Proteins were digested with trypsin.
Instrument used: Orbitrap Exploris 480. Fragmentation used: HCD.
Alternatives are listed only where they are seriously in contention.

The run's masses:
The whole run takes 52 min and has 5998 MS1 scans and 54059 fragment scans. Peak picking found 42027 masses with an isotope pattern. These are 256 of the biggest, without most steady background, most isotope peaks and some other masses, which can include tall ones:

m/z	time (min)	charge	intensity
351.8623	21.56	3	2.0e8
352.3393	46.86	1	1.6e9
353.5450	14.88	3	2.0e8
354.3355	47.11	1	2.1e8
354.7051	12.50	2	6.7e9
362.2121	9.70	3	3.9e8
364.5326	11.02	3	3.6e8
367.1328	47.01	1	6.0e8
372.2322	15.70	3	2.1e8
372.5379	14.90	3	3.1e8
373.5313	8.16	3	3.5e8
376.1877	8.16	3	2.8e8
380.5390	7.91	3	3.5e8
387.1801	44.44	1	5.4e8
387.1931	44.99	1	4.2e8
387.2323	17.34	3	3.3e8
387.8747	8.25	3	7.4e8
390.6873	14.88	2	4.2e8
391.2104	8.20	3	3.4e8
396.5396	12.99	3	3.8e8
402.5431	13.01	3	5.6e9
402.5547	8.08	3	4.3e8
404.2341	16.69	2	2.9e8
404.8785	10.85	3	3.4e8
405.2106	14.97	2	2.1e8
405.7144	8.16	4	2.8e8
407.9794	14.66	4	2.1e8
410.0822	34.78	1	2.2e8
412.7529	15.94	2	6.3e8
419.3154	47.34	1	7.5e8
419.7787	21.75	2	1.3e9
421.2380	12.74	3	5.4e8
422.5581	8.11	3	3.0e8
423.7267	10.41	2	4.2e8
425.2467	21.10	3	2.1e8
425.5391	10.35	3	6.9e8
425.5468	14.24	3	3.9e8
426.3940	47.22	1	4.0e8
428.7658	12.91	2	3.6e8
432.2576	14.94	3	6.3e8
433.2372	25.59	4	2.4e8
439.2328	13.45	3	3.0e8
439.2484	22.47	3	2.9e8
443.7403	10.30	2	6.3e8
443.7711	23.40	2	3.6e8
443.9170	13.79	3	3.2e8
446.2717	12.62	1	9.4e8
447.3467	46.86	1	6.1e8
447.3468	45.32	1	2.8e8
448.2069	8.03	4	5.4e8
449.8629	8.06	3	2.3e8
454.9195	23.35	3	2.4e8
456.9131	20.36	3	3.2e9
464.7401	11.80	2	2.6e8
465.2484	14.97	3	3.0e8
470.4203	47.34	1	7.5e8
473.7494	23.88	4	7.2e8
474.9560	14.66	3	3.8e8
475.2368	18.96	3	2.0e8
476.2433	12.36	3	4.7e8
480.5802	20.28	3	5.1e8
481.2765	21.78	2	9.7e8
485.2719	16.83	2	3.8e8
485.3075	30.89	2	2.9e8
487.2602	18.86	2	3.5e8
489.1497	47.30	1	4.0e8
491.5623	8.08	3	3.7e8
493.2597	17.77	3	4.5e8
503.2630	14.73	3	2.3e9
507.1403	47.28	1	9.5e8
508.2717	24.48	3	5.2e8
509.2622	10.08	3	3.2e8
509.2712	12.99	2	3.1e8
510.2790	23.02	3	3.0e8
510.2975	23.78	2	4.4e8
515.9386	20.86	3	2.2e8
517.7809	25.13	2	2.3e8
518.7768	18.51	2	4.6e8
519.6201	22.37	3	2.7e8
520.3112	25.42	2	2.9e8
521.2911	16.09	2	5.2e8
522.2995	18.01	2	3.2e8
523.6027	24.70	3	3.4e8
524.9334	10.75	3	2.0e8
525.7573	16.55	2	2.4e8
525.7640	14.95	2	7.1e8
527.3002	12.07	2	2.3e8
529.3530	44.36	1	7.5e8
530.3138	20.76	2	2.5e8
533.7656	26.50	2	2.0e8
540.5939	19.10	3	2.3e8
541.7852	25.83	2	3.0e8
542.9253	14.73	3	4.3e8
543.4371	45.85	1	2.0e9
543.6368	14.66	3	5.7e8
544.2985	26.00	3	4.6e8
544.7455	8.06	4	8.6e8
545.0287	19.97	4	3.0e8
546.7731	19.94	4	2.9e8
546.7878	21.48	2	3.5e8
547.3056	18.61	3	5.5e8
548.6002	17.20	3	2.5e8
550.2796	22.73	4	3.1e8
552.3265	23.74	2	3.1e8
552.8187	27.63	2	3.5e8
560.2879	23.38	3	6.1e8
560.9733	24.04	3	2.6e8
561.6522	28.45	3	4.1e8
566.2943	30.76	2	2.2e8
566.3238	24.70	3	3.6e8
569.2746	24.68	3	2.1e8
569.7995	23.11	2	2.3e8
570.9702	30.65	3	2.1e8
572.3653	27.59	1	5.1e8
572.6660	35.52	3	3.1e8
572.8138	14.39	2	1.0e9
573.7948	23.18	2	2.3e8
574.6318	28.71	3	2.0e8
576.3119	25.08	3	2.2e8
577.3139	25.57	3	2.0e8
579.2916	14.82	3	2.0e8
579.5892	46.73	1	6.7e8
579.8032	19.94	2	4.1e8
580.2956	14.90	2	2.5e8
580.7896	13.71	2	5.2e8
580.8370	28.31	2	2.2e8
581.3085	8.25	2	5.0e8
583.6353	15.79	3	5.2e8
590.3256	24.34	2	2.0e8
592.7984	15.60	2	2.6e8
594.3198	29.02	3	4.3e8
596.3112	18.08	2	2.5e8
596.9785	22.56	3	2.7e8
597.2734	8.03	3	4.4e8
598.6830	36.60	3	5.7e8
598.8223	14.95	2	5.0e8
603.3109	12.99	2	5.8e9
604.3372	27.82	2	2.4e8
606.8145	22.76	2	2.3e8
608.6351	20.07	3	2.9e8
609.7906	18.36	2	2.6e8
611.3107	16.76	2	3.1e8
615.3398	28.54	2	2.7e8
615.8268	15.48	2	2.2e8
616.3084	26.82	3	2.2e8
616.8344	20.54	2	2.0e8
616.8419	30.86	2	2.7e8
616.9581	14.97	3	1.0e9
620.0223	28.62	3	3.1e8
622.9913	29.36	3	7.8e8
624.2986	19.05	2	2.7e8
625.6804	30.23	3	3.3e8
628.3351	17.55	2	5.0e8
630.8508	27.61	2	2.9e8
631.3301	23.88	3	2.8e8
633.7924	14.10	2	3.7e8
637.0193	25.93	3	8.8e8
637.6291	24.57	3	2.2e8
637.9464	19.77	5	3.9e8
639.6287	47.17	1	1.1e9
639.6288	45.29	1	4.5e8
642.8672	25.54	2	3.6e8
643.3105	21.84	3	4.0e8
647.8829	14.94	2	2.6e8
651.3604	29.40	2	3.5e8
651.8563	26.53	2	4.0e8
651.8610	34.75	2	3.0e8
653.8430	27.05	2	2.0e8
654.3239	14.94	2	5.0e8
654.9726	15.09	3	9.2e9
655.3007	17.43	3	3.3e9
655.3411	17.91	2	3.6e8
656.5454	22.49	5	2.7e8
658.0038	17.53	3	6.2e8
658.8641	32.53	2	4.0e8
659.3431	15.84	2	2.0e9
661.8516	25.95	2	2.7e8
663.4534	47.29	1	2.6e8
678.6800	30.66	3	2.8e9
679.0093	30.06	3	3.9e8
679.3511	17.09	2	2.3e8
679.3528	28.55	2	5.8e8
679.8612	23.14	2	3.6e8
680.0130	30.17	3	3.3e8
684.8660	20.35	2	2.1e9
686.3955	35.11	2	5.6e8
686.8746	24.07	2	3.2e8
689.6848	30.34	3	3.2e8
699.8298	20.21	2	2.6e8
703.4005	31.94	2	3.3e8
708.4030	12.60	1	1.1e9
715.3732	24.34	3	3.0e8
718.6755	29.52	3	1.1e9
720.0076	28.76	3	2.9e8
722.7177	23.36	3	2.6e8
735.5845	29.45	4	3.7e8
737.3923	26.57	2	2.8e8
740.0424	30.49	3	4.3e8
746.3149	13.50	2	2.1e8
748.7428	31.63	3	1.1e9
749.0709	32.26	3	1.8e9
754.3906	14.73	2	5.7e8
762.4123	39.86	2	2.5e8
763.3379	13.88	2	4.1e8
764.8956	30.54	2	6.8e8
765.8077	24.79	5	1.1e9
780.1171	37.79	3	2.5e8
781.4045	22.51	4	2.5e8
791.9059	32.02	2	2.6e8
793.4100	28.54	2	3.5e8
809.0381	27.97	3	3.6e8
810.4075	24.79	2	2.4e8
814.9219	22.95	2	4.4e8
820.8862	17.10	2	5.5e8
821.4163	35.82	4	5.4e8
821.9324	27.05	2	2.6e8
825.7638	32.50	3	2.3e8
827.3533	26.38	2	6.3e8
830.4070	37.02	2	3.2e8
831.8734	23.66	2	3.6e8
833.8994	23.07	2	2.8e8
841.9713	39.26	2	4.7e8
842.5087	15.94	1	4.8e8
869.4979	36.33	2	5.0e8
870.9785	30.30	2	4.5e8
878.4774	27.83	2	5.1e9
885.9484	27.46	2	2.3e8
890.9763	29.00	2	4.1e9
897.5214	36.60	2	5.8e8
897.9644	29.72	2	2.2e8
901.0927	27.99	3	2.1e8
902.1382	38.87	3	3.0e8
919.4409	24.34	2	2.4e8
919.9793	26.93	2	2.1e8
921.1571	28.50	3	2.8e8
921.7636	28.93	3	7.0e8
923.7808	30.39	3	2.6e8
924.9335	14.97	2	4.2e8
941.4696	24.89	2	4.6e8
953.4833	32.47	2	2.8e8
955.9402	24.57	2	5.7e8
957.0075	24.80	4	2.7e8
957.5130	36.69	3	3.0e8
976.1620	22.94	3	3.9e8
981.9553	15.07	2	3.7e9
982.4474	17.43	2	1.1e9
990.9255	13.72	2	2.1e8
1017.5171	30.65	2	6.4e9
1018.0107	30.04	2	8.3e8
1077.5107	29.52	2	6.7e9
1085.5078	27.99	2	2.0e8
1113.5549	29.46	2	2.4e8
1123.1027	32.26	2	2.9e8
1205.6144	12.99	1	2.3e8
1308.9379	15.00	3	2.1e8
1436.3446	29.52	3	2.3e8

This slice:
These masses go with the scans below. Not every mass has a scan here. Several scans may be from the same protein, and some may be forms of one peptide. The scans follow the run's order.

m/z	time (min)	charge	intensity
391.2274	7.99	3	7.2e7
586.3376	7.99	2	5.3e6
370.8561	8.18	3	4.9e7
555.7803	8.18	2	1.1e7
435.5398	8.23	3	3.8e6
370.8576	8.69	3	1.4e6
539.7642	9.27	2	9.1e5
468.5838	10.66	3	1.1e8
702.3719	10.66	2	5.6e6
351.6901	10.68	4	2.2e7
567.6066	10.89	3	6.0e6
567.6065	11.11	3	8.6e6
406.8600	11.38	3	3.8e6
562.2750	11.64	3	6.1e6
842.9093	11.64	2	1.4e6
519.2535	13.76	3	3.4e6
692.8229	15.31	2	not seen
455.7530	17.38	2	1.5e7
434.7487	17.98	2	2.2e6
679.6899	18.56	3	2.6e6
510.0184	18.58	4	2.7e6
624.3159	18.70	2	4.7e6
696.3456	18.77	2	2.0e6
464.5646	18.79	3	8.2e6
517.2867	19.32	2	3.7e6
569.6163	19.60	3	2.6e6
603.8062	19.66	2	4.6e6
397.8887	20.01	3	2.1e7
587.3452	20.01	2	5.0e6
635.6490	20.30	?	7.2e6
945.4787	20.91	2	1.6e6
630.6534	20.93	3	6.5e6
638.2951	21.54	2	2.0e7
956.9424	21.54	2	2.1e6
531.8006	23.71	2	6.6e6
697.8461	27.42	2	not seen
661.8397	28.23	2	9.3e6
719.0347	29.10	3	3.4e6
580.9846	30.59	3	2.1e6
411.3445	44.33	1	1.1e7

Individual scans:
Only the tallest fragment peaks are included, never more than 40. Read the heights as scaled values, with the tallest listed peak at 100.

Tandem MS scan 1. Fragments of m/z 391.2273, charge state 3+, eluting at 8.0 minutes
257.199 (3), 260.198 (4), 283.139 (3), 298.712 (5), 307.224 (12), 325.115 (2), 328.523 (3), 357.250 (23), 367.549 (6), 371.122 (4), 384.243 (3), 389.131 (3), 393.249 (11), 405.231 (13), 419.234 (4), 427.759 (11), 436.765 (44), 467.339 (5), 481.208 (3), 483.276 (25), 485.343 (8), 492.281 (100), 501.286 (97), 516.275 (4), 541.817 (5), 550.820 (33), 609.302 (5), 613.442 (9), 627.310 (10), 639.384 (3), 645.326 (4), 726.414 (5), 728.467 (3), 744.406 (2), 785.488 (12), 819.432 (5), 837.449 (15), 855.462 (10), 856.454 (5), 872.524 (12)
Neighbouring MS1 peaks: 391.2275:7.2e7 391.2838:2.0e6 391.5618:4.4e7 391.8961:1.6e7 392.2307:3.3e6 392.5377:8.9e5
Peak assignments: 257.199 [internal KK], 260.198 [y2], 298.712 [y5-17(2+)], 307.224 [y5(2+)], 357.250 [y3], 367.549 [y10(3+)], 384.243 [y7-18(2+)], 389.131 [internal ESGD], 393.249 [y7(2+)], 427.759 [y8-18(2+)], 436.765 [y8(2+)], 467.339 [y4-18], 485.343 [y4], 492.281 [y9-18(2+)], 501.286 [y9(2+)], 541.817 [y10-18(2+)], 550.820 [y10(2+)], 613.442 [y5], 728.467 [y6], 785.488 [y7], 872.524 [y8]
Putative IDs:
* AVESGDKKPIK	0.99

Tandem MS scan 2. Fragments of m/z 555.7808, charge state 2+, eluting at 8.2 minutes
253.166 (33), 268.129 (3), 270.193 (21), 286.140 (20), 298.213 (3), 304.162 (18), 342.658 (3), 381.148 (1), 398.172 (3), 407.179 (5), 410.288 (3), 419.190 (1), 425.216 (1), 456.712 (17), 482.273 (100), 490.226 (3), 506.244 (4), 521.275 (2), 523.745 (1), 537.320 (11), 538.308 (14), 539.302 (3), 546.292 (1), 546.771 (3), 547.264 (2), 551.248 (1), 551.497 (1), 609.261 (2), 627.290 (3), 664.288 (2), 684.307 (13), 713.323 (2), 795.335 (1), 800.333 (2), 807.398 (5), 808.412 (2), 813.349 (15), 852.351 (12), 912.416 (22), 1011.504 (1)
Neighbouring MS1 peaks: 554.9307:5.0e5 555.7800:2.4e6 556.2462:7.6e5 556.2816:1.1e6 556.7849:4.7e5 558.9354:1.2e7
Peak assignments: 268.129 [internal VEG-18], 286.140 [internal VEG], 298.213 [b3], 304.162 [y2], 342.658 [y6(2+)], 398.172 [y7-18(2+)], 407.179 [y7(2+)], 419.190 [y3], 456.712 [y8(2+)], 490.226 [y4], 506.244 [y9(2+)], 546.771 [prec-18(2+)], 547.264 [prec-17(2+)], 627.290 [y5], 684.307 [y6], 795.335 [y7-18], 807.398 [b8], 813.349 [y7], 912.416 [y8]
Putative IDs:
* VVVEGHADER	0.99

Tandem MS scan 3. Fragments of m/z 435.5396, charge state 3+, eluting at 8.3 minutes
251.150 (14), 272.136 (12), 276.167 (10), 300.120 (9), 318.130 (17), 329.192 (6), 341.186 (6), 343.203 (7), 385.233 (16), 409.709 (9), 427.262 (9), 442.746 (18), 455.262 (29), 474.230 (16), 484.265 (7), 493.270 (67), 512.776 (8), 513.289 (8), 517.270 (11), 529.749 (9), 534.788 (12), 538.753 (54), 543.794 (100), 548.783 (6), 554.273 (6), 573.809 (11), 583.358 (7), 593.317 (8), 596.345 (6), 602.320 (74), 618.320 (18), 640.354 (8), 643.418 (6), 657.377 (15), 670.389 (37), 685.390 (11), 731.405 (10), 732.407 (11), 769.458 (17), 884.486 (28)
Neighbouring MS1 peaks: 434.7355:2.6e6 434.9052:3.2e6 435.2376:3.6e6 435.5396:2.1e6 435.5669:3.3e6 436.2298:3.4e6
Peak assignments: 276.167 [y2], 409.709 [y6(2+)], 474.230 [y7(2+)], 529.749 [y8-18(2+)], 538.753 [y8(2+)]
Putative IDs:
* DLEEQREETR	0.90

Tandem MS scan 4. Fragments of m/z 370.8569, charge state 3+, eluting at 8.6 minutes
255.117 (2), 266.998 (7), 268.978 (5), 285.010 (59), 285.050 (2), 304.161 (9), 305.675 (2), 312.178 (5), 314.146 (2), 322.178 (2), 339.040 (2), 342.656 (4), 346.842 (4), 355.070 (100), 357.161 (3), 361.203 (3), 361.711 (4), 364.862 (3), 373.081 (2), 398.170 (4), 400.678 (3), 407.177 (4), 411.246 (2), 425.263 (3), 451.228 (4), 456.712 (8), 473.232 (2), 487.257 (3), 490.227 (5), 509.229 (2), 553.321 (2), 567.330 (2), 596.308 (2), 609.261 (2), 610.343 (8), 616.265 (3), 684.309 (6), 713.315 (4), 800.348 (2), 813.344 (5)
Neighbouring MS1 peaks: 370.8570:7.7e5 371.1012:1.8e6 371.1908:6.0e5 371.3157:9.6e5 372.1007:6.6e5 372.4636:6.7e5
The same neutral mass as scan 2, in a different charge state and at about the same time. Recurring here: scan 2's y2, y4, y6, y6(2+), y7, y7(2+) and y8(2+).
Peak assignments: 304.161 [y2], 314.146 [y5(2+)], 342.656 [y6(2+)], 398.170 [y7-18(2+)], 407.177 [y7(2+)], 456.712 [y8(2+)], 490.227 [y4], 684.309 [y6], 813.344 [y7]
Putative IDs:
* VVVEGHADER	0.99

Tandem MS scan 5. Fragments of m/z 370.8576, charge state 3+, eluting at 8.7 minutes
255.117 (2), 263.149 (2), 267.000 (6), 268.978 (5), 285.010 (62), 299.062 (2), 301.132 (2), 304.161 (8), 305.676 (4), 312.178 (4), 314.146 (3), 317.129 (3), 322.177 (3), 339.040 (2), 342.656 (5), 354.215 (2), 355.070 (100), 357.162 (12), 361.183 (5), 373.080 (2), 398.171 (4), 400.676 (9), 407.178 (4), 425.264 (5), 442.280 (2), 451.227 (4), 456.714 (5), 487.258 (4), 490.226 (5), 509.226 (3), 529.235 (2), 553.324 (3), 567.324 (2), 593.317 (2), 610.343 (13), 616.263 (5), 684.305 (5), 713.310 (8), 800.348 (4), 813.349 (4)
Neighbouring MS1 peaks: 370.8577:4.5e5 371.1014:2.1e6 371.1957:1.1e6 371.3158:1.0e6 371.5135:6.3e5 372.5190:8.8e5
Same precursor as scan 4 and at about the same time. Recurring here: scan 4's y2, y4, y5(2+), y6, y6(2+), y7, y7(2+) and y8(2+).
Peak assignments: 304.161 [y2], 314.146 [y5(2+)], 342.656 [y6(2+)], 398.171 [y7-18(2+)], 407.178 [y7(2+)], 456.714 [y8(2+)], 490.226 [y4], 684.305 [y6], 813.349 [y7]
Putative IDs:
* VVVEGHADER	0.90

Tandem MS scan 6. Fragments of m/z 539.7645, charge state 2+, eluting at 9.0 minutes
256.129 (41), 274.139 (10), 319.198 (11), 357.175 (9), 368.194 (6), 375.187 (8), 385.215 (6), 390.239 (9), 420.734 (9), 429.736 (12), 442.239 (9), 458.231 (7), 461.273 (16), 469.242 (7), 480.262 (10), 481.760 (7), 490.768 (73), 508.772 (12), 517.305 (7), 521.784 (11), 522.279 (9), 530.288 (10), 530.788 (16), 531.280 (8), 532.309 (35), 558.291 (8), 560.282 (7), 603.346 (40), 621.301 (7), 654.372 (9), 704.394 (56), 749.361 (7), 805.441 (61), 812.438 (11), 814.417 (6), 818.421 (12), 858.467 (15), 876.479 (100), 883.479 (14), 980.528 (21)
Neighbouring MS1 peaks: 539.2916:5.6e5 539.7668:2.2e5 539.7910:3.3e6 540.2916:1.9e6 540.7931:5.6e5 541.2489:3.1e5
Peak assignments: no assignments
Putative IDs: not identified
A peptide near this m/z would explain some peaks: TTATTAAAAATK, charge 2, m/z 539.79; its peaks: 274.139 [b3], 319.198 [y3], 375.187 [b4], 461.273 [y5], 532.309 [y6], 603.346 [y7], 704.394 [y8], 805.441 [y9], 876.479 [y10]

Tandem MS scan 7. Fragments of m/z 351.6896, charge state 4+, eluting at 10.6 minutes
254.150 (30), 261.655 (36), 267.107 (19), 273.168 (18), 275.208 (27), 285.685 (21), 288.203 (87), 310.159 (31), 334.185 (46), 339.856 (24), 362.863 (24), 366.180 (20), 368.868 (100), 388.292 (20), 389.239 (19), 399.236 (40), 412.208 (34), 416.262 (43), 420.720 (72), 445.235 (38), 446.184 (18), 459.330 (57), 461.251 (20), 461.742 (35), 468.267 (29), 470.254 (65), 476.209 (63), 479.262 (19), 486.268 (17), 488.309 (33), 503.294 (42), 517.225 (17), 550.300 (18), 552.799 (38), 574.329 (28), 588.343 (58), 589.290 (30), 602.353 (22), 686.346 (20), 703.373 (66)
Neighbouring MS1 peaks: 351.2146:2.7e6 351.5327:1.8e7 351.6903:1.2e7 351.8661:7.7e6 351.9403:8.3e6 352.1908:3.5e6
Peak assignments: 275.208 [y2], 285.685 [y5-18(2+)], 339.856 [y9(3+)], 368.868 [y10(3+)], 388.292 [y3], 445.235 [y8(2+)], 459.330 [y4], 552.799 [y10(2+)]
Putative IDs:
* EGISKDDAEALKK	0.99
Likely also present: LVHEASQLR, charge 3, m/z 351.53; its peaks: 288.203 [y2], 416.262 [y3], 479.262 [b4], 503.294 [y4], 550.300 [b5], 574.329 [y5], 703.373 [y6]

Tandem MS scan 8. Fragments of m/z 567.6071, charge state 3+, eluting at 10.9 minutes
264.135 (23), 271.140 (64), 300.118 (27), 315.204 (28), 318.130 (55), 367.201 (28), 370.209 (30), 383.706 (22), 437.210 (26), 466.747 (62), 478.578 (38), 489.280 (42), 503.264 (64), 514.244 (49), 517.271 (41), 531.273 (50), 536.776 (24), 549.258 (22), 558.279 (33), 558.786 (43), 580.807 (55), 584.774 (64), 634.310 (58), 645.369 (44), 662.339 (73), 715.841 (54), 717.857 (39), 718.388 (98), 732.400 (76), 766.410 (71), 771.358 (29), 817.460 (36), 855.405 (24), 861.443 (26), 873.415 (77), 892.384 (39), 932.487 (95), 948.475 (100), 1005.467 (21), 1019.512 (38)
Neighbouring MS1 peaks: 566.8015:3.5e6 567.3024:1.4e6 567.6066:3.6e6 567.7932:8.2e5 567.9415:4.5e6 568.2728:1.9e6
Peak assignments: 271.140 [b3], 300.118 [internal P[+15.9949]GE], 315.204 [y3], 437.210 [y8(2+)], 549.258 [y10(2+)], 584.774 [y11(2+)], 634.310 [y12(2+)], 715.841 [y13(2+)], 771.358 [y14-17(2+)], 855.405 [y8-18], 873.415 [y8]
Putative IDs:
* AAQYVASHP[+15.9949]GEVC[+57.0215]PAK	0.40

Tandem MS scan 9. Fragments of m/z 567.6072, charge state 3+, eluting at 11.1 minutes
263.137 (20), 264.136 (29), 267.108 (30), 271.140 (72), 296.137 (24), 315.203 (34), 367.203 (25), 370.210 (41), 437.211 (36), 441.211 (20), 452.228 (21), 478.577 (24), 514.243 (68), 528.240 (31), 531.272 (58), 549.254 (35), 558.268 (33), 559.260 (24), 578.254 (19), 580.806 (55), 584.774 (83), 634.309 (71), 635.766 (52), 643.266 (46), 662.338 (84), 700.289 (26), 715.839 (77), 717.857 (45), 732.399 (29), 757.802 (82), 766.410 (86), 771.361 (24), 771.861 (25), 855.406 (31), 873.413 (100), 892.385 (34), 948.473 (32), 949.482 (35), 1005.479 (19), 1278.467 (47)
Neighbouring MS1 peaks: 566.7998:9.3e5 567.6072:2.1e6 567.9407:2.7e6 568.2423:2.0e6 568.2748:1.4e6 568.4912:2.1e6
Peak assignments: 271.140 [b3], 296.137 [internal ASH], 315.203 [y3], 437.211 [y8(2+)], 549.254 [y10(2+)], 584.774 [y11(2+)], 634.309 [y12(2+)], 715.839 [y13(2+)], 771.361 [y14-17(2+)], 771.861 [y14-17(2+) M+1], 855.406 [y8-18], 873.413 [y8]
Putative IDs:
* AAQYVASHP[+15.9949]GEVC[+57.0215]PAK	0.35

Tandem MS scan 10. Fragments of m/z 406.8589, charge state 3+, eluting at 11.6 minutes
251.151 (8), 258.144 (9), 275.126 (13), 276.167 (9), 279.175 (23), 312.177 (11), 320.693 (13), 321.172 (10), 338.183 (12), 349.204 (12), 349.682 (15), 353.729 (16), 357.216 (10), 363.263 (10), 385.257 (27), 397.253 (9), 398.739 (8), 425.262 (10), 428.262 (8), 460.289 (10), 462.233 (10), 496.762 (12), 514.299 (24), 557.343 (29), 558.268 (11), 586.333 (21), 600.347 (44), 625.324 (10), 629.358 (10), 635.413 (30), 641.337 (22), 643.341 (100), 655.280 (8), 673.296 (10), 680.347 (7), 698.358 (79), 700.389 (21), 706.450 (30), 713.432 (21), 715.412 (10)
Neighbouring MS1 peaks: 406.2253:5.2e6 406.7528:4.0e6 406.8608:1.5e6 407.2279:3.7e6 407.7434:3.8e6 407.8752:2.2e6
Peak assignments: 275.126 [b2], 338.183 [y2], 558.268 [y4], 655.280 [y5-18], 673.296 [y5]
Putative IDs:
* HHVTADGYYR	0.90

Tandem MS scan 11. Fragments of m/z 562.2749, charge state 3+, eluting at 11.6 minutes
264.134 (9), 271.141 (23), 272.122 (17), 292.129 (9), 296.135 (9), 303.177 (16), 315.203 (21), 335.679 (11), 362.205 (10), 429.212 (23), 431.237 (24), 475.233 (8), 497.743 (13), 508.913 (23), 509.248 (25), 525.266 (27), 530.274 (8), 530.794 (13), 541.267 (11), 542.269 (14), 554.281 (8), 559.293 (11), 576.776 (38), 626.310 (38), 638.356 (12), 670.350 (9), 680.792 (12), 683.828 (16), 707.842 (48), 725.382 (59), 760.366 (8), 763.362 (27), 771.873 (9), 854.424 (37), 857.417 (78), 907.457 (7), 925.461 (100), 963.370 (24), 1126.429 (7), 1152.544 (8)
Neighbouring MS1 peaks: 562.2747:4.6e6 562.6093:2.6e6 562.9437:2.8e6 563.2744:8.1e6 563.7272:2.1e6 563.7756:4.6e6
Peak assignments: 264.134 [internal QY-28], 271.141 [b3], 292.129 [internal QY], 296.135 [internal ASH], 315.203 [y3], 429.212 [y8(2+)], 475.233 [y4], 497.743 [y9(2+)], 576.776 [y11(2+)], 626.310 [y12(2+)], 707.842 [y13(2+)], 760.366 [y7], 763.362 [y14-17(2+)], 771.873 [y14(2+)], 857.417 [y8], 925.461 [b9], 1152.544 [y11]
Putative IDs:
* AAQYVASHPGEVC[+57.0215]PAK	0.99
Likely also present: AEAESLYQSK, charge 2, m/z 563.27; its peaks: 272.122 [b3], 362.205 [y3], 525.266 [y4], 725.382 [y6], 854.424 [y7]

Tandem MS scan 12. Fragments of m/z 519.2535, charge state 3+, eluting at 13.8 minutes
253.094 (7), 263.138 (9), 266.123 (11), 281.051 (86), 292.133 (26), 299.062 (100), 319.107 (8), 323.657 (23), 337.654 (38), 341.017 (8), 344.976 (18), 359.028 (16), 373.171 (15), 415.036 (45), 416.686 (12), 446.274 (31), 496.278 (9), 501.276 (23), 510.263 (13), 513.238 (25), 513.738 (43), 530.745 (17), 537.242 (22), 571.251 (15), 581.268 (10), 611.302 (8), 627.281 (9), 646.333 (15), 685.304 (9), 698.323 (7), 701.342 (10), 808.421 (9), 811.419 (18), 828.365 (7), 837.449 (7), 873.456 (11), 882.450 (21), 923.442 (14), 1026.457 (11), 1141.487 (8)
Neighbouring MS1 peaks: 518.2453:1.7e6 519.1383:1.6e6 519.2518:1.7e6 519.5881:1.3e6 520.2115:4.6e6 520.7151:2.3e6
Peak assignments: 266.123 [b2], 337.654 [b6(2+)], 373.171 [b7(2+)], 416.686 [b8(2+)], 496.278 [y4], 510.263 [y9(2+)], 530.745 [b10(2+)], 537.242 [b5], 581.268 [b11(2+)], 611.302 [y5], 701.342 [y13-17(2+)], 811.419 [y7], 882.450 [y8]
Putative IDs:
* HQAEAHASIDTFTK	0.99

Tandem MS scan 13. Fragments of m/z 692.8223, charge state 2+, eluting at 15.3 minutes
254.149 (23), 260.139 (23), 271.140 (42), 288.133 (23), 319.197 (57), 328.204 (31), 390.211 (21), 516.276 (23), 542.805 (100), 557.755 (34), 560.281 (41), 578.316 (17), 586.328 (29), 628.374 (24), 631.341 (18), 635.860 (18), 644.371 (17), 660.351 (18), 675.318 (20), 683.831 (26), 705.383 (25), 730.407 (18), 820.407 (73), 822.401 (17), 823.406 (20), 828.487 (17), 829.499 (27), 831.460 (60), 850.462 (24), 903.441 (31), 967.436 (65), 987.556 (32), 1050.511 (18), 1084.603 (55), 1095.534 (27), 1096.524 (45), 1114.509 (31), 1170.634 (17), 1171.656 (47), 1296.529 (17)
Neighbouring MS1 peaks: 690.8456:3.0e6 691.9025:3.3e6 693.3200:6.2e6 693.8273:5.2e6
Peak assignments: 271.140 [b3], 319.197 [y3], 557.755 [y10(2+)], 967.436 [y9], 1114.509 [y10]
Putative IDs:
* VGNFMDDSSITAK	0.90
Likely also present: EVAPGVTVEQVQK, charge 2, m/z 692.38; its peaks: 631.341 [y5], 730.407 [y6], 831.460 [y7], 1084.603 [y10]

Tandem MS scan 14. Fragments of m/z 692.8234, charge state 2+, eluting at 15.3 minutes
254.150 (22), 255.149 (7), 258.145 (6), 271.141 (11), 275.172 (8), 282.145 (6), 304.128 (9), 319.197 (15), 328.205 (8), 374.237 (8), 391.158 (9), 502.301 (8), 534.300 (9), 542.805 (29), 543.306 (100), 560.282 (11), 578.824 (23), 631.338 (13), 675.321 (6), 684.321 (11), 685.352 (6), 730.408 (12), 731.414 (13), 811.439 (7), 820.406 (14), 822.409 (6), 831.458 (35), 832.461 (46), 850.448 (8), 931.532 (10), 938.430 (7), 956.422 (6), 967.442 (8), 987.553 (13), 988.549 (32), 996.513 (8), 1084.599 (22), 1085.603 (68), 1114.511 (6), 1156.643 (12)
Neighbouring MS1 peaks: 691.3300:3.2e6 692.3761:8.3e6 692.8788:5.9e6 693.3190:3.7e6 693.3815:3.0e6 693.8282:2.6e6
The same precursor as scan 13 and at about the same time. Shared peaks include scan 13's b3, y3, y9 and y10.
Peak assignments: 271.141 [b3], 319.197 [y3], 684.321 [prec-17(2+)], 967.442 [y9], 1114.511 [y10]
Putative IDs:
* VGNFMDDSSITAK	0.90
Likely also present: EVAPGVTVEQVQK, charge 2, m/z 692.38; its peaks: 275.172 [y2], 374.237 [y3], 502.301 [y4], 631.338 [y5], 730.408 [y6], 831.458 [y7], 987.553 [y9], 1084.599 [y10]

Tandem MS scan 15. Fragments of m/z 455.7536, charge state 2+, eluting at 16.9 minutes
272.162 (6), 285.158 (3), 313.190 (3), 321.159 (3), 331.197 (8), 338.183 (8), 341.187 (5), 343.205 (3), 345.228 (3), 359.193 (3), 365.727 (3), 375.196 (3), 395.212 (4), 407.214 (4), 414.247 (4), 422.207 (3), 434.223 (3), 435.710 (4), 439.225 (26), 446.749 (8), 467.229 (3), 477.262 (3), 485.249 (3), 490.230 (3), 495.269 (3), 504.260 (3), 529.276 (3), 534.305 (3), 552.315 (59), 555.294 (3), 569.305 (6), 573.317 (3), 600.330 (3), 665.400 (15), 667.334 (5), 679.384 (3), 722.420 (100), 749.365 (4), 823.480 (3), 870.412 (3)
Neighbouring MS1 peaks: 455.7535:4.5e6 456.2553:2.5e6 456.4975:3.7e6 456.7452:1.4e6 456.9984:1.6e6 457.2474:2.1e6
Peak assignments: 272.162 [internal TGL], 321.159 [y2-17], 331.197 [a4], 338.183 [y2], 359.193 [b4], 422.207 [y3-17], 446.749 [prec-18(2+)], 534.305 [y4-18], 552.315 [y4], 665.400 [y5], 722.420 [y6]
Putative IDs:
* STGLLTYR	0.99
Likely also present: ARFETTFVKDHDEAR, charge 4, m/z 456.23; its peaks: 375.196 [y3], 490.230 [y4], 504.260 [b4], 870.412 [y7]

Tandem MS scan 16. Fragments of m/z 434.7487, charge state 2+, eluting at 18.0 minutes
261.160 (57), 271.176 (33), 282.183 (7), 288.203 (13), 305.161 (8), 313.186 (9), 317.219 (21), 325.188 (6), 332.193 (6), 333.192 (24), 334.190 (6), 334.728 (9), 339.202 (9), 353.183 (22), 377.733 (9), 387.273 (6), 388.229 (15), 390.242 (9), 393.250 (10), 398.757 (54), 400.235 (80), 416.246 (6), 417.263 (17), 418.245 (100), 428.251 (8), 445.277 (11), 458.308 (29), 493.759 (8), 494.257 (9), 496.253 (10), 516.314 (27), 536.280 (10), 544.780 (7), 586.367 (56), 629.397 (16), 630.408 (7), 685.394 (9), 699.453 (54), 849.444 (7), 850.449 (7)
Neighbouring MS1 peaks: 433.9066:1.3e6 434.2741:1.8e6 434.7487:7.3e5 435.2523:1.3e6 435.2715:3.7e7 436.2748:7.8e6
Peak assignments: 317.219 [y3], 325.188 [a3], 353.183 [b3], 428.251 [y4-17], 445.277 [y4], 516.314 [y5], 629.397 [y6]
Putative IDs:
* [-17.0265]-QQLAQLGK	0.90
Likely also present: APLQAIVR, charge 2, m/z 434.27; its peaks: 282.183 [b3], 387.273 [y3], 458.308 [y4], 586.367 [y5], 699.453 [y6]

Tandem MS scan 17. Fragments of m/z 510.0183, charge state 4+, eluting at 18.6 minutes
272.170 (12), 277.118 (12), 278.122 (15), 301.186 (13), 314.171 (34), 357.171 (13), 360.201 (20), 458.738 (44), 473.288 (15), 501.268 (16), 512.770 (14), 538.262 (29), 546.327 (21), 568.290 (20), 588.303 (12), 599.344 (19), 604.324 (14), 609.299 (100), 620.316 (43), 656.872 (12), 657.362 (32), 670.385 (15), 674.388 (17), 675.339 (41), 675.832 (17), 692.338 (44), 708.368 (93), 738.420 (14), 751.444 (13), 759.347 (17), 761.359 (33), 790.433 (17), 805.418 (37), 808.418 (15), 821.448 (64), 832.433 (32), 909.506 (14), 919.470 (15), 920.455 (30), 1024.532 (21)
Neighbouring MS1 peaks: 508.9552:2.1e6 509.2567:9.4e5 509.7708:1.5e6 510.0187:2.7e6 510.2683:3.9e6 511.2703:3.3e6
Peak assignments: 314.171 [internal LEA], 512.770 [y9(2+)], 568.290 [y10-17(2+)], 599.344 [b5], 620.316 [y11(2+)], 670.385 [b6], 675.339 [y12-18(2+)], 675.832 [y12-17(2+)], 909.506 [y8], 1024.532 [y9]
Putative IDs:
* LKDLEAQSQDGTFDKLTK	0.90

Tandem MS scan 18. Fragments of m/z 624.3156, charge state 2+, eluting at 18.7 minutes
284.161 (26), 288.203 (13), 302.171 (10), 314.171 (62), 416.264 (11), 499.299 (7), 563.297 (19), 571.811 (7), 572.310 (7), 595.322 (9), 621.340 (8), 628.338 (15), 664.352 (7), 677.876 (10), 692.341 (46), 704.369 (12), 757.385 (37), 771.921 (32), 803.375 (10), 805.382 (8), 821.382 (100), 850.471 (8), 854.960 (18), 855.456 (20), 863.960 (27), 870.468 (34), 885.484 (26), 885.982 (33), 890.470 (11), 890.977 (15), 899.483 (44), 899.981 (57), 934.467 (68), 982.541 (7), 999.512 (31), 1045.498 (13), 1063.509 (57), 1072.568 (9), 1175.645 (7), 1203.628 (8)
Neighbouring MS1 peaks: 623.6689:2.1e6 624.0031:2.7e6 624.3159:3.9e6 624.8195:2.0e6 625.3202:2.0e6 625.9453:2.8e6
Peak assignments: 288.203 [y2], 314.171 [b3], 416.264 [y3], 499.299 [y4-64], 563.297 [y4], 628.338 [y5-64], 692.341 [y5], 757.385 [y6-64], 803.375 [y6-18], 821.382 [y6], 870.468 [y7-64], 934.467 [y7], 999.512 [y8-64], 1045.498 [y8-18], 1063.509 [y8]
Putative IDs:
* ALEIEEM[+15.9949]QLR	0.99

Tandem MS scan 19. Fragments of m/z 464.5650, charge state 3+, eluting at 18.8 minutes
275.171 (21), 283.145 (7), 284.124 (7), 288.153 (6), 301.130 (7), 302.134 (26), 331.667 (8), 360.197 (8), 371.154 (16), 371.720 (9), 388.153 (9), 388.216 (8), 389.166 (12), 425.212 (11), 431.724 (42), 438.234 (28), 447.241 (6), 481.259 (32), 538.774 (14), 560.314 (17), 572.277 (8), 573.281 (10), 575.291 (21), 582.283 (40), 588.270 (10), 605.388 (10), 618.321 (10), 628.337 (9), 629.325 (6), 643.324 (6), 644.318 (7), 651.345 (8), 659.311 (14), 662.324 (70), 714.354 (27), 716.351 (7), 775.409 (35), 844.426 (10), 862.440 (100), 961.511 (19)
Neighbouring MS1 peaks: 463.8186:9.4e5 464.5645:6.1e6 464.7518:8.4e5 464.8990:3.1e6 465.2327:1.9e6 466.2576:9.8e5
Peak assignments: 275.171 [y3], 284.124 [internal SDV-18], 288.153 [y5(2+)], 301.130 [internal HY], 302.134 [internal SDV], 331.667 [y6(2+)], 389.166 [internal SDVS], 425.212 [internal SLSH], 431.724 [y8(2+)], 438.234 [y4], 481.259 [y9(2+)], 538.774 [y10(2+)], 573.281 [y11-18(2+)], 575.291 [y5], 582.283 [y11(2+)], 644.318 [y6-18], 662.324 [y6], 775.409 [y7], 844.426 [y8-18], 862.440 [y8], 961.511 [y9]
Putative IDs:
* DLSDVSLSHYAGK	0.99

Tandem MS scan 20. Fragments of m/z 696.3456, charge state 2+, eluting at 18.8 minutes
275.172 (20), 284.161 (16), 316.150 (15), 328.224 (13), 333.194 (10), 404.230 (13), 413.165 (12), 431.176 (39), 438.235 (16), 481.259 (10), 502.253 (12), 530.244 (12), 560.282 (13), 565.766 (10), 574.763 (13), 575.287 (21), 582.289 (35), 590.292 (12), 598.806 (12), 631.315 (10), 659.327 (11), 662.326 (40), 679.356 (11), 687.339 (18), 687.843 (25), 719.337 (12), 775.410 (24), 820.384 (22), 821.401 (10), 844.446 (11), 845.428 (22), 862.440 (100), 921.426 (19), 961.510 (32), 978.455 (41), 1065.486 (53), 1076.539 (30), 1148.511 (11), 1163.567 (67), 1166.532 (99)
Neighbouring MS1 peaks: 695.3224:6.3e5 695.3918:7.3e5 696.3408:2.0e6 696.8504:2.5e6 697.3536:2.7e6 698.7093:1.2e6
Same neutral mass as scan 19, in a different charge state and at about the same time. The peaks in common include that scan's y3, y4, y6, y7, y8, y9, y9(2+) and y11(2+).
Peak assignments: 275.172 [y3], 316.150 [b3], 413.165 [b4-18], 431.176 [b4], 438.235 [y4], 481.259 [y9(2+)], 502.253 [a5], 530.244 [b5], 582.289 [y11(2+)], 662.326 [y6], 687.339 [prec-18(2+)], 687.843 [prec-18(2+) M+1], 775.410 [y7], 862.440 [y8], 961.510 [y9], 1076.539 [y10], 1163.567 [y11]
Putative IDs:
* DLSDVSLSHYAGK	0.99

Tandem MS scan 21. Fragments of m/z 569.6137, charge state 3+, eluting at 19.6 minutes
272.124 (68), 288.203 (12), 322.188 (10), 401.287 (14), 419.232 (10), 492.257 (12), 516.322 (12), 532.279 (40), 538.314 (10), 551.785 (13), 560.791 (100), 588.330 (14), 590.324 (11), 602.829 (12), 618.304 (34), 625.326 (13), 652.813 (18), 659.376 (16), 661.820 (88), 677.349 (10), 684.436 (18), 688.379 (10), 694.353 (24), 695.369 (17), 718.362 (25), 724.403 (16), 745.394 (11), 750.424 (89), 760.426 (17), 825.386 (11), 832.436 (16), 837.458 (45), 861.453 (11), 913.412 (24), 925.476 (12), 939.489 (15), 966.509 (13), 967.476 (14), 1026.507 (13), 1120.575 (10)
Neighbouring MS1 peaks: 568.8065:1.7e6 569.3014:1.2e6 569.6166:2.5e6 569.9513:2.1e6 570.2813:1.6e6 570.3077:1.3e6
Peak assignments: 272.124 [b3], 288.203 [y2], 401.287 [y3], 419.232 [y7(2+)], 532.279 [y9(2+)], 551.785 [y10-18(2+)], 560.791 [y10(2+)], 618.304 [y11(2+)], 652.813 [y12-18(2+)], 661.820 [y12(2+)], 718.362 [y13(2+)], 750.424 [y6], 837.458 [y7], 1120.575 [y10]
Putative IDs:
* GDVISDGPESPHDILR	0.99

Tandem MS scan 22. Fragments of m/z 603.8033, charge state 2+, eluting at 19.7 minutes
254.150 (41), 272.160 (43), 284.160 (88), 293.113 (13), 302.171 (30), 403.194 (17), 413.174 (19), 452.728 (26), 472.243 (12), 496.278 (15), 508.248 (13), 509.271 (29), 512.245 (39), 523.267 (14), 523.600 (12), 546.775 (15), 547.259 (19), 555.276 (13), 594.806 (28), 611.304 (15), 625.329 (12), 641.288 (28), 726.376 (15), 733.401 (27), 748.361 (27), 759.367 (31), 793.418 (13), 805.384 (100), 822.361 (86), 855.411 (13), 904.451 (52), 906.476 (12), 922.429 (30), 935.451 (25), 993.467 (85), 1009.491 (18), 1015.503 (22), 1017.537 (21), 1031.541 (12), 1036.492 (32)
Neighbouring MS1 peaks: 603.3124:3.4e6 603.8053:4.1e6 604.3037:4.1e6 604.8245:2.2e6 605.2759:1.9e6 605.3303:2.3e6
Peak assignments: 254.150 [b3-18], 272.160 [b3], 284.160 [internal TIS-18], 293.113 [y2-18], 302.171 [internal TIS], 413.174 [internal STSH], 594.806 [prec-18(2+)], 822.361 [y7], 935.451 [y8], 1036.492 [y9]
Putative IDs:
* GITISTSHVEY	0.90

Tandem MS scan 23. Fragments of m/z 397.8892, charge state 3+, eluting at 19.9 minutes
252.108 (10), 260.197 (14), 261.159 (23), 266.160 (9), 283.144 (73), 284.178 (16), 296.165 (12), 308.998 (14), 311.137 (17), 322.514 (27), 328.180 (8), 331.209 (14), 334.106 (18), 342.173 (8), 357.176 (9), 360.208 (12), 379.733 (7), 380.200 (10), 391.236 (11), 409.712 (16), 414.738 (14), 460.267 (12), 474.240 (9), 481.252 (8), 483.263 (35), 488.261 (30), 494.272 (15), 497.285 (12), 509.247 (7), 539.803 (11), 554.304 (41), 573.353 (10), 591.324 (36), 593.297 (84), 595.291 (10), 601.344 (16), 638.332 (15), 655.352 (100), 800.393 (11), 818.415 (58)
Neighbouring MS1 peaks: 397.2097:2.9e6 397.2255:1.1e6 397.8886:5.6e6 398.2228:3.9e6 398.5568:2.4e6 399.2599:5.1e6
Peak assignments: 266.160 [y2-18], 328.180 [y6(2+)], 409.712 [y7(2+)], 474.240 [y8-18(2+)], 497.285 [y4], 554.304 [y5], 638.332 [y6-17], 655.352 [y6], 818.415 [y7]
Putative IDs:
* ILFYTGVNHK	0.90

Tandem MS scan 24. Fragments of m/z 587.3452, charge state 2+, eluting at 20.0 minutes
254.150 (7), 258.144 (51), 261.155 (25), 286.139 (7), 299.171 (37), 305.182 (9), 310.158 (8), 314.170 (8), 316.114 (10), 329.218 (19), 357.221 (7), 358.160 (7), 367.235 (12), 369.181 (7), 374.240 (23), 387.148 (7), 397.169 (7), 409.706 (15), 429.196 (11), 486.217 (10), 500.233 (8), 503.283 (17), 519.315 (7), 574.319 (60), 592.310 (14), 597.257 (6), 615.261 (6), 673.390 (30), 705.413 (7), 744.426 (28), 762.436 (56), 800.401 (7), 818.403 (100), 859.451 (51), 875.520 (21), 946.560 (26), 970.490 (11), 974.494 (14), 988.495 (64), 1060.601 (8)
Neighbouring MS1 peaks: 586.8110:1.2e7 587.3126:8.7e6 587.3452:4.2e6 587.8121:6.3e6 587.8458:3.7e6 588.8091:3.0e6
Peak assignments: 258.144 [internal LGS], 299.171 [b3], 305.182 [y3], 519.315 [y5], 705.413 [y7], 744.426 [y8-18], 762.436 [y8], 875.520 [y9], 946.560 [y10], 1060.601 [y11]
Putative IDs:
* INALGSVTIASK	0.99
Likely also present: ALEDAVAELNK, charge 2, m/z 586.81; its peaks: 261.155 [y2], 314.170 [b3], 374.240 [y3], 429.196 [b4], 500.233 [b5], 503.283 [y4], 574.319 [y5], 673.390 [y6], 859.451 [y8], 988.495 [y9]

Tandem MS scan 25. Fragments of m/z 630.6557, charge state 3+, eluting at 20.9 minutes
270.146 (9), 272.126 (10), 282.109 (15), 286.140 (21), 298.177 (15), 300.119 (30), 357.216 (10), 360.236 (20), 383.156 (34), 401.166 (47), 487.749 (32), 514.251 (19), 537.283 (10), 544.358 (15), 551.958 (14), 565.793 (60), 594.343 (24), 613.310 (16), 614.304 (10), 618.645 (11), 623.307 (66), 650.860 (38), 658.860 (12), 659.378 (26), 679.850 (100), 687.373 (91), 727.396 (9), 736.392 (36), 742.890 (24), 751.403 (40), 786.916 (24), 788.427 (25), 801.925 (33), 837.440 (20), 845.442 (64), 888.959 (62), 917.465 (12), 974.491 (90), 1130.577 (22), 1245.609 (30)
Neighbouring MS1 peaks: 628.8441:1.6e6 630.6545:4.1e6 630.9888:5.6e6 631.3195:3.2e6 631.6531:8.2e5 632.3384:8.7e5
Peak assignments: 272.126 [internal DGV], 286.140 [internal IDG], 300.119 [b3-18], 360.236 [y3], 401.166 [b4-18], 487.749 [y9(2+)], 514.251 [b5-18], 537.283 [y10(2+)], 544.358 [y5], 565.793 [y11(2+)], 614.304 [y12-18(2+)], 623.307 [y12(2+)], 659.378 [y6], 679.850 [y13(2+)], 736.392 [y14(2+)], 786.916 [y15(2+)], 788.427 [y7], 837.440 [y16(2+)], 917.465 [y8], 974.491 [y9], 1130.577 [y11], 1245.609 [y12]
Putative IDs:
* DTTTIIDGVGEEDAIKGR	0.99

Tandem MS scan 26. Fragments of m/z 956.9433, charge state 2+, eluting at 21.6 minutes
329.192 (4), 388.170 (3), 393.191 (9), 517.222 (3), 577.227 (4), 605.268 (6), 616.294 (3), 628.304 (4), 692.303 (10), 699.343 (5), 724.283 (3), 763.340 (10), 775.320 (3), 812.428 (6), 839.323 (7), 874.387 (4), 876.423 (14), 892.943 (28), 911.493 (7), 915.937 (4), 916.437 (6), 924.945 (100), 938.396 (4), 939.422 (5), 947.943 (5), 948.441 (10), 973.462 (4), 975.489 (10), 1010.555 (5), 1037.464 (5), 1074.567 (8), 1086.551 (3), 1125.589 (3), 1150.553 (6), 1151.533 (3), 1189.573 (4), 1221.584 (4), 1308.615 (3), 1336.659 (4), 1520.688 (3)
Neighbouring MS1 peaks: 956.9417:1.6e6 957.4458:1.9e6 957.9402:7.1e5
Peak assignments: 329.192 [y3-64], 393.191 [y3], 577.227 [b5], 605.268 [y5], 628.304 [y6-64], 692.303 [y6], 699.343 [y7-64], 724.283 [b6], 763.340 [y7], 775.320 [b7-64], 812.428 [y8-64], 839.323 [b7], 874.387 [b8-64], 876.423 [y8], 911.493 [y9-64], 924.945 [prec-64(2+)], 938.396 [b8], 947.943 [prec-18(2+)], 948.441 [prec-17(2+)], 973.462 [b9-64], 975.489 [y9], 1037.464 [b9], 1074.567 [y10], 1086.551 [b10-64], 1125.589 [y11-64], 1150.553 [b10], 1189.573 [y11], 1221.584 [b11], 1308.615 [b12], 1336.659 [y12], 1520.688 [b14]
Putative IDs:
* KGEM[+15.9949]DFDVVIASPDAM[+15.9949]R	0.99

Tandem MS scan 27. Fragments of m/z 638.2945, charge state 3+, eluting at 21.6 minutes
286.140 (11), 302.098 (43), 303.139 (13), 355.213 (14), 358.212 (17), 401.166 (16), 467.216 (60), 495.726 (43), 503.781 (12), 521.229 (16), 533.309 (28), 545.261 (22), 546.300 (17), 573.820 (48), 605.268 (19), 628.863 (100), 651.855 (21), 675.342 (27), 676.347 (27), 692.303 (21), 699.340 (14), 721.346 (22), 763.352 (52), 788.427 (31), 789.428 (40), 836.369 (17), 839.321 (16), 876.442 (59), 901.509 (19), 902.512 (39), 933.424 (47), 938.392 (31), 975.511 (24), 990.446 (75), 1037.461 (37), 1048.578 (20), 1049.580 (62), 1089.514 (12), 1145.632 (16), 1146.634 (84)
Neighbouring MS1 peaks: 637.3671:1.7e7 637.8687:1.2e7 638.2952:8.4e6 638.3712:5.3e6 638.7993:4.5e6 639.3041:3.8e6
The same neutral mass as scan 26, at another charge and at about the same time. The peaks in common include scan 26's b7, b8, b9, y5 and y6.
Peak assignments: 303.139 [y5(2+)], 605.268 [y5], 692.303 [y6], 699.340 [y7-64], 839.321 [b7], 938.392 [b8], 1037.461 [b9]
Putative IDs:
* KGEM[+15.9949]DFDVVIASPDAM[+15.9949]R	0.90
Likely also present: GEVGPDSLC[+57.0215]WR, charge 2, m/z 638.29; its peaks: 286.140 [b3], 521.229 [y3], 721.346 [y5], 836.369 [y6], 933.424 [y7], 990.446 [y8], 1089.514 [y9]

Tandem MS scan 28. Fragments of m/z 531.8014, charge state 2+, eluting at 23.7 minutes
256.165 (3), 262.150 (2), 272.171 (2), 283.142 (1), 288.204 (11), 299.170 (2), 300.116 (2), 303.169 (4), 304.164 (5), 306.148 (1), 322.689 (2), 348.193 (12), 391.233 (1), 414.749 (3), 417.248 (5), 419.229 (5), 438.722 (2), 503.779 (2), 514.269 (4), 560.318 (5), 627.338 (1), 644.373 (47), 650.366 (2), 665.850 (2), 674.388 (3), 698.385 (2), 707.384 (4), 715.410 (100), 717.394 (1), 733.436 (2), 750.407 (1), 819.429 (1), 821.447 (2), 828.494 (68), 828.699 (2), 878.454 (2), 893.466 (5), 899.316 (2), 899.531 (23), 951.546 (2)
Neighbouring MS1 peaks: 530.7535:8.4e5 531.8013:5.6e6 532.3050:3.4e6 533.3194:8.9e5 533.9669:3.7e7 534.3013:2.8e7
Peak assignments: 256.165 [internal AIA], 299.170 [internal ALN], 304.164 [y2], 322.689 [y5(2+)], 348.193 [b3], 391.233 [a4], 414.749 [y7(2+)], 417.248 [y3], 419.229 [b4], 644.373 [y5], 698.385 [y6-17], 715.410 [y6], 828.494 [y7], 899.531 [y8]
Putative IDs:
* YAIALNLER	0.99

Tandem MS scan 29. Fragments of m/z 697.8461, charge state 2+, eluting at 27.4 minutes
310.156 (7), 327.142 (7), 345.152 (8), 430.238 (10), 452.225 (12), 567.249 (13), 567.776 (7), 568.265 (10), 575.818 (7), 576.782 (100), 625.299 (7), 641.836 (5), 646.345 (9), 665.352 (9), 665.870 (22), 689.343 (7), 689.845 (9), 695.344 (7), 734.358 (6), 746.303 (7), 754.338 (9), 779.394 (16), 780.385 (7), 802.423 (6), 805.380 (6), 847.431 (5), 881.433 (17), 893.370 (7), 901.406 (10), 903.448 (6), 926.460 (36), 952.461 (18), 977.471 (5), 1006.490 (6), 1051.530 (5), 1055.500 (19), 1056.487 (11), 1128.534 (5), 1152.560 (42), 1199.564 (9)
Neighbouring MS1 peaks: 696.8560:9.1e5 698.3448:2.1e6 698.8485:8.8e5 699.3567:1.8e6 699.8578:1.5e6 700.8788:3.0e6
Peak assignments: 567.776 [y9-18(2+)], 568.265 [y9-17(2+)], 576.782 [y9(2+)], 665.352 [y5], 746.303 [internal PEFNEE], 779.394 [y6], 926.460 [y7], 1055.500 [y8], 1152.560 [y9]
Putative IDs:
* ELPEFNEEFIK	0.99

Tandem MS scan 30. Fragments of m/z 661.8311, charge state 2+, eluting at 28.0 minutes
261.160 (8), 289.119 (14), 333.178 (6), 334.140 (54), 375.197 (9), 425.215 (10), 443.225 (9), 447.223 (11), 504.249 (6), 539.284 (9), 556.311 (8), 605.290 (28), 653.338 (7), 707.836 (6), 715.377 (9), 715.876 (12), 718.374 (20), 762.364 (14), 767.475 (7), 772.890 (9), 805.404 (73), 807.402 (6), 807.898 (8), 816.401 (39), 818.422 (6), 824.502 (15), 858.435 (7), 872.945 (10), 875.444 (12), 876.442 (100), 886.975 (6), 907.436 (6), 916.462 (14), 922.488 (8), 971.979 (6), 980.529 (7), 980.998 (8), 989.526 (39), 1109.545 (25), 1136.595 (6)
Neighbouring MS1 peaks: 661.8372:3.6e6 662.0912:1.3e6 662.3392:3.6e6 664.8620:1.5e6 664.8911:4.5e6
Peak assignments: 261.160 [internal FL], 334.140 [b3], 375.197 [y3], 447.223 [b4], 605.290 [b6], 718.374 [b7], 805.404 [y7], 858.435 [y8-18], 876.442 [y8], 989.526 [y9], 1136.595 [y10]
Putative IDs:
* DAFLASLTEAER	0.99

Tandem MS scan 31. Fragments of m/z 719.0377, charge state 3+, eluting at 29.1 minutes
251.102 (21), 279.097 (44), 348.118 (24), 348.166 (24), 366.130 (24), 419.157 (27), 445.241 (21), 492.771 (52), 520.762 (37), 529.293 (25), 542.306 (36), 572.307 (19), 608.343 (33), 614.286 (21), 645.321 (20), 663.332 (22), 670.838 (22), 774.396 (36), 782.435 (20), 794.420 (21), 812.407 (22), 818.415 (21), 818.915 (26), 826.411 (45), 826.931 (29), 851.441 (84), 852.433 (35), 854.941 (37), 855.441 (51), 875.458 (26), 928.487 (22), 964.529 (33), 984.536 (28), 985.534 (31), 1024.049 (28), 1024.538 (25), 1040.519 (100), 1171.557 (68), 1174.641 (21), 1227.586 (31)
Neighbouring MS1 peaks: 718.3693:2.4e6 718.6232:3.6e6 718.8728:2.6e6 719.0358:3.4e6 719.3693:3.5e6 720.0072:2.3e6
Peak assignments: 542.306 [y6], 670.838 [y13(2+)], 854.941 [y17(2+)], 855.441 [y17(2+) M+1], 1227.586 [y12]
Putative IDs:
* EAFVGPTLIAFSNEHPGAAAR	0.60

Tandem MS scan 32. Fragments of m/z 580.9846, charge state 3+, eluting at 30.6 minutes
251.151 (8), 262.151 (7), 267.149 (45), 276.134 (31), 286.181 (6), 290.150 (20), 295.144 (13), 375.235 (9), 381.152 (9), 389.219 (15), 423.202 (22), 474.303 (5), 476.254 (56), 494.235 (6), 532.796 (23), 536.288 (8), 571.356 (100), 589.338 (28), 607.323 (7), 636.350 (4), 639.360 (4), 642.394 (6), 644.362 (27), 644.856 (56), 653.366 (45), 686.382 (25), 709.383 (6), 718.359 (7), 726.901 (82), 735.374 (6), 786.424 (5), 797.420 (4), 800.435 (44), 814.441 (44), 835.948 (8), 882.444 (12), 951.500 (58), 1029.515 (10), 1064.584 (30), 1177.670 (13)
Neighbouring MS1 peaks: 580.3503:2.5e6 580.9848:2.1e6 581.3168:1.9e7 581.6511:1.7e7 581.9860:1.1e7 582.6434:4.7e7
Peak assignments: no assignments
Putative IDs: not identified

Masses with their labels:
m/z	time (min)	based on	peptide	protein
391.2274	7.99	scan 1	AVESGDKKPIK	-
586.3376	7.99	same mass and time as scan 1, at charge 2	AVESGDKKPIK	-
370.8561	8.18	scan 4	VVVEGHADER	-
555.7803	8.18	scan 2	VVVEGHADER	-
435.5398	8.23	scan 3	DLEEQREETR	-
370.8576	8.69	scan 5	VVVEGHADER	-
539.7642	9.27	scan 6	no label	-
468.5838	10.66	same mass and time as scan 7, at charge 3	EGISKDDAEALKK	-
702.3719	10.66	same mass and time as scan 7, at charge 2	EGISKDDAEALKK	-
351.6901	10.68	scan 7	EGISKDDAEALKK	-
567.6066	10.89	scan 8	AAQYVASHP[+15.9949]GEVC[+57.0215]PAK (only a guess)	-
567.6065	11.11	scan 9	AAQYVASHP[+15.9949]GEVC[+57.0215]PAK (only a guess)	-
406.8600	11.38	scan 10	HHVTADGYYR	-
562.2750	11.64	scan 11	AAQYVASHPGEVC[+57.0215]PAK	-
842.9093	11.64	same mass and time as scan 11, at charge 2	AAQYVASHPGEVC[+57.0215]PAK	-
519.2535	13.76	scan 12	HQAEAHASIDTFTK	-
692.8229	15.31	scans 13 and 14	VGNFMDDSSITAK	-
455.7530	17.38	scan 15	STGLLTYR	-
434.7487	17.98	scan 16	[-17.0265]-QQLAQLGK	-
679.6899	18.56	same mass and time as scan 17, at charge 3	LKDLEAQSQDGTFDKLTK	-
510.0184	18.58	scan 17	LKDLEAQSQDGTFDKLTK	-
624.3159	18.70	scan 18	ALEIEEM[+15.9949]QLR	-
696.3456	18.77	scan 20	DLSDVSLSHYAGK	-
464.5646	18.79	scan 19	DLSDVSLSHYAGK	-
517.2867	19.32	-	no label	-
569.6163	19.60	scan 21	GDVISDGPESPHDILR	-
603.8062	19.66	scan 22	GITISTSHVEY	tuf2 (or a close relative)
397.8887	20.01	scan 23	ILFYTGVNHK	-
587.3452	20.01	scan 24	INALGSVTIASK	-
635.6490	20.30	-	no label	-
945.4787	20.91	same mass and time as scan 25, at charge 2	DTTTIIDGVGEEDAIKGR	-
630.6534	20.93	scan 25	DTTTIIDGVGEEDAIKGR	-
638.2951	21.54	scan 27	KGEM[+15.9949]DFDVVIASPDAM[+15.9949]R	-
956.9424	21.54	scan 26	KGEM[+15.9949]DFDVVIASPDAM[+15.9949]R	-
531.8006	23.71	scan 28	YAIALNLER	-
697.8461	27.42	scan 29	ELPEFNEEFIK	-
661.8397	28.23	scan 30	DAFLASLTEAER	-
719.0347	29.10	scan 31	EAFVGPTLIAFSNEHPGAAAR (uncertain)	-
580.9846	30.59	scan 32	no label	-
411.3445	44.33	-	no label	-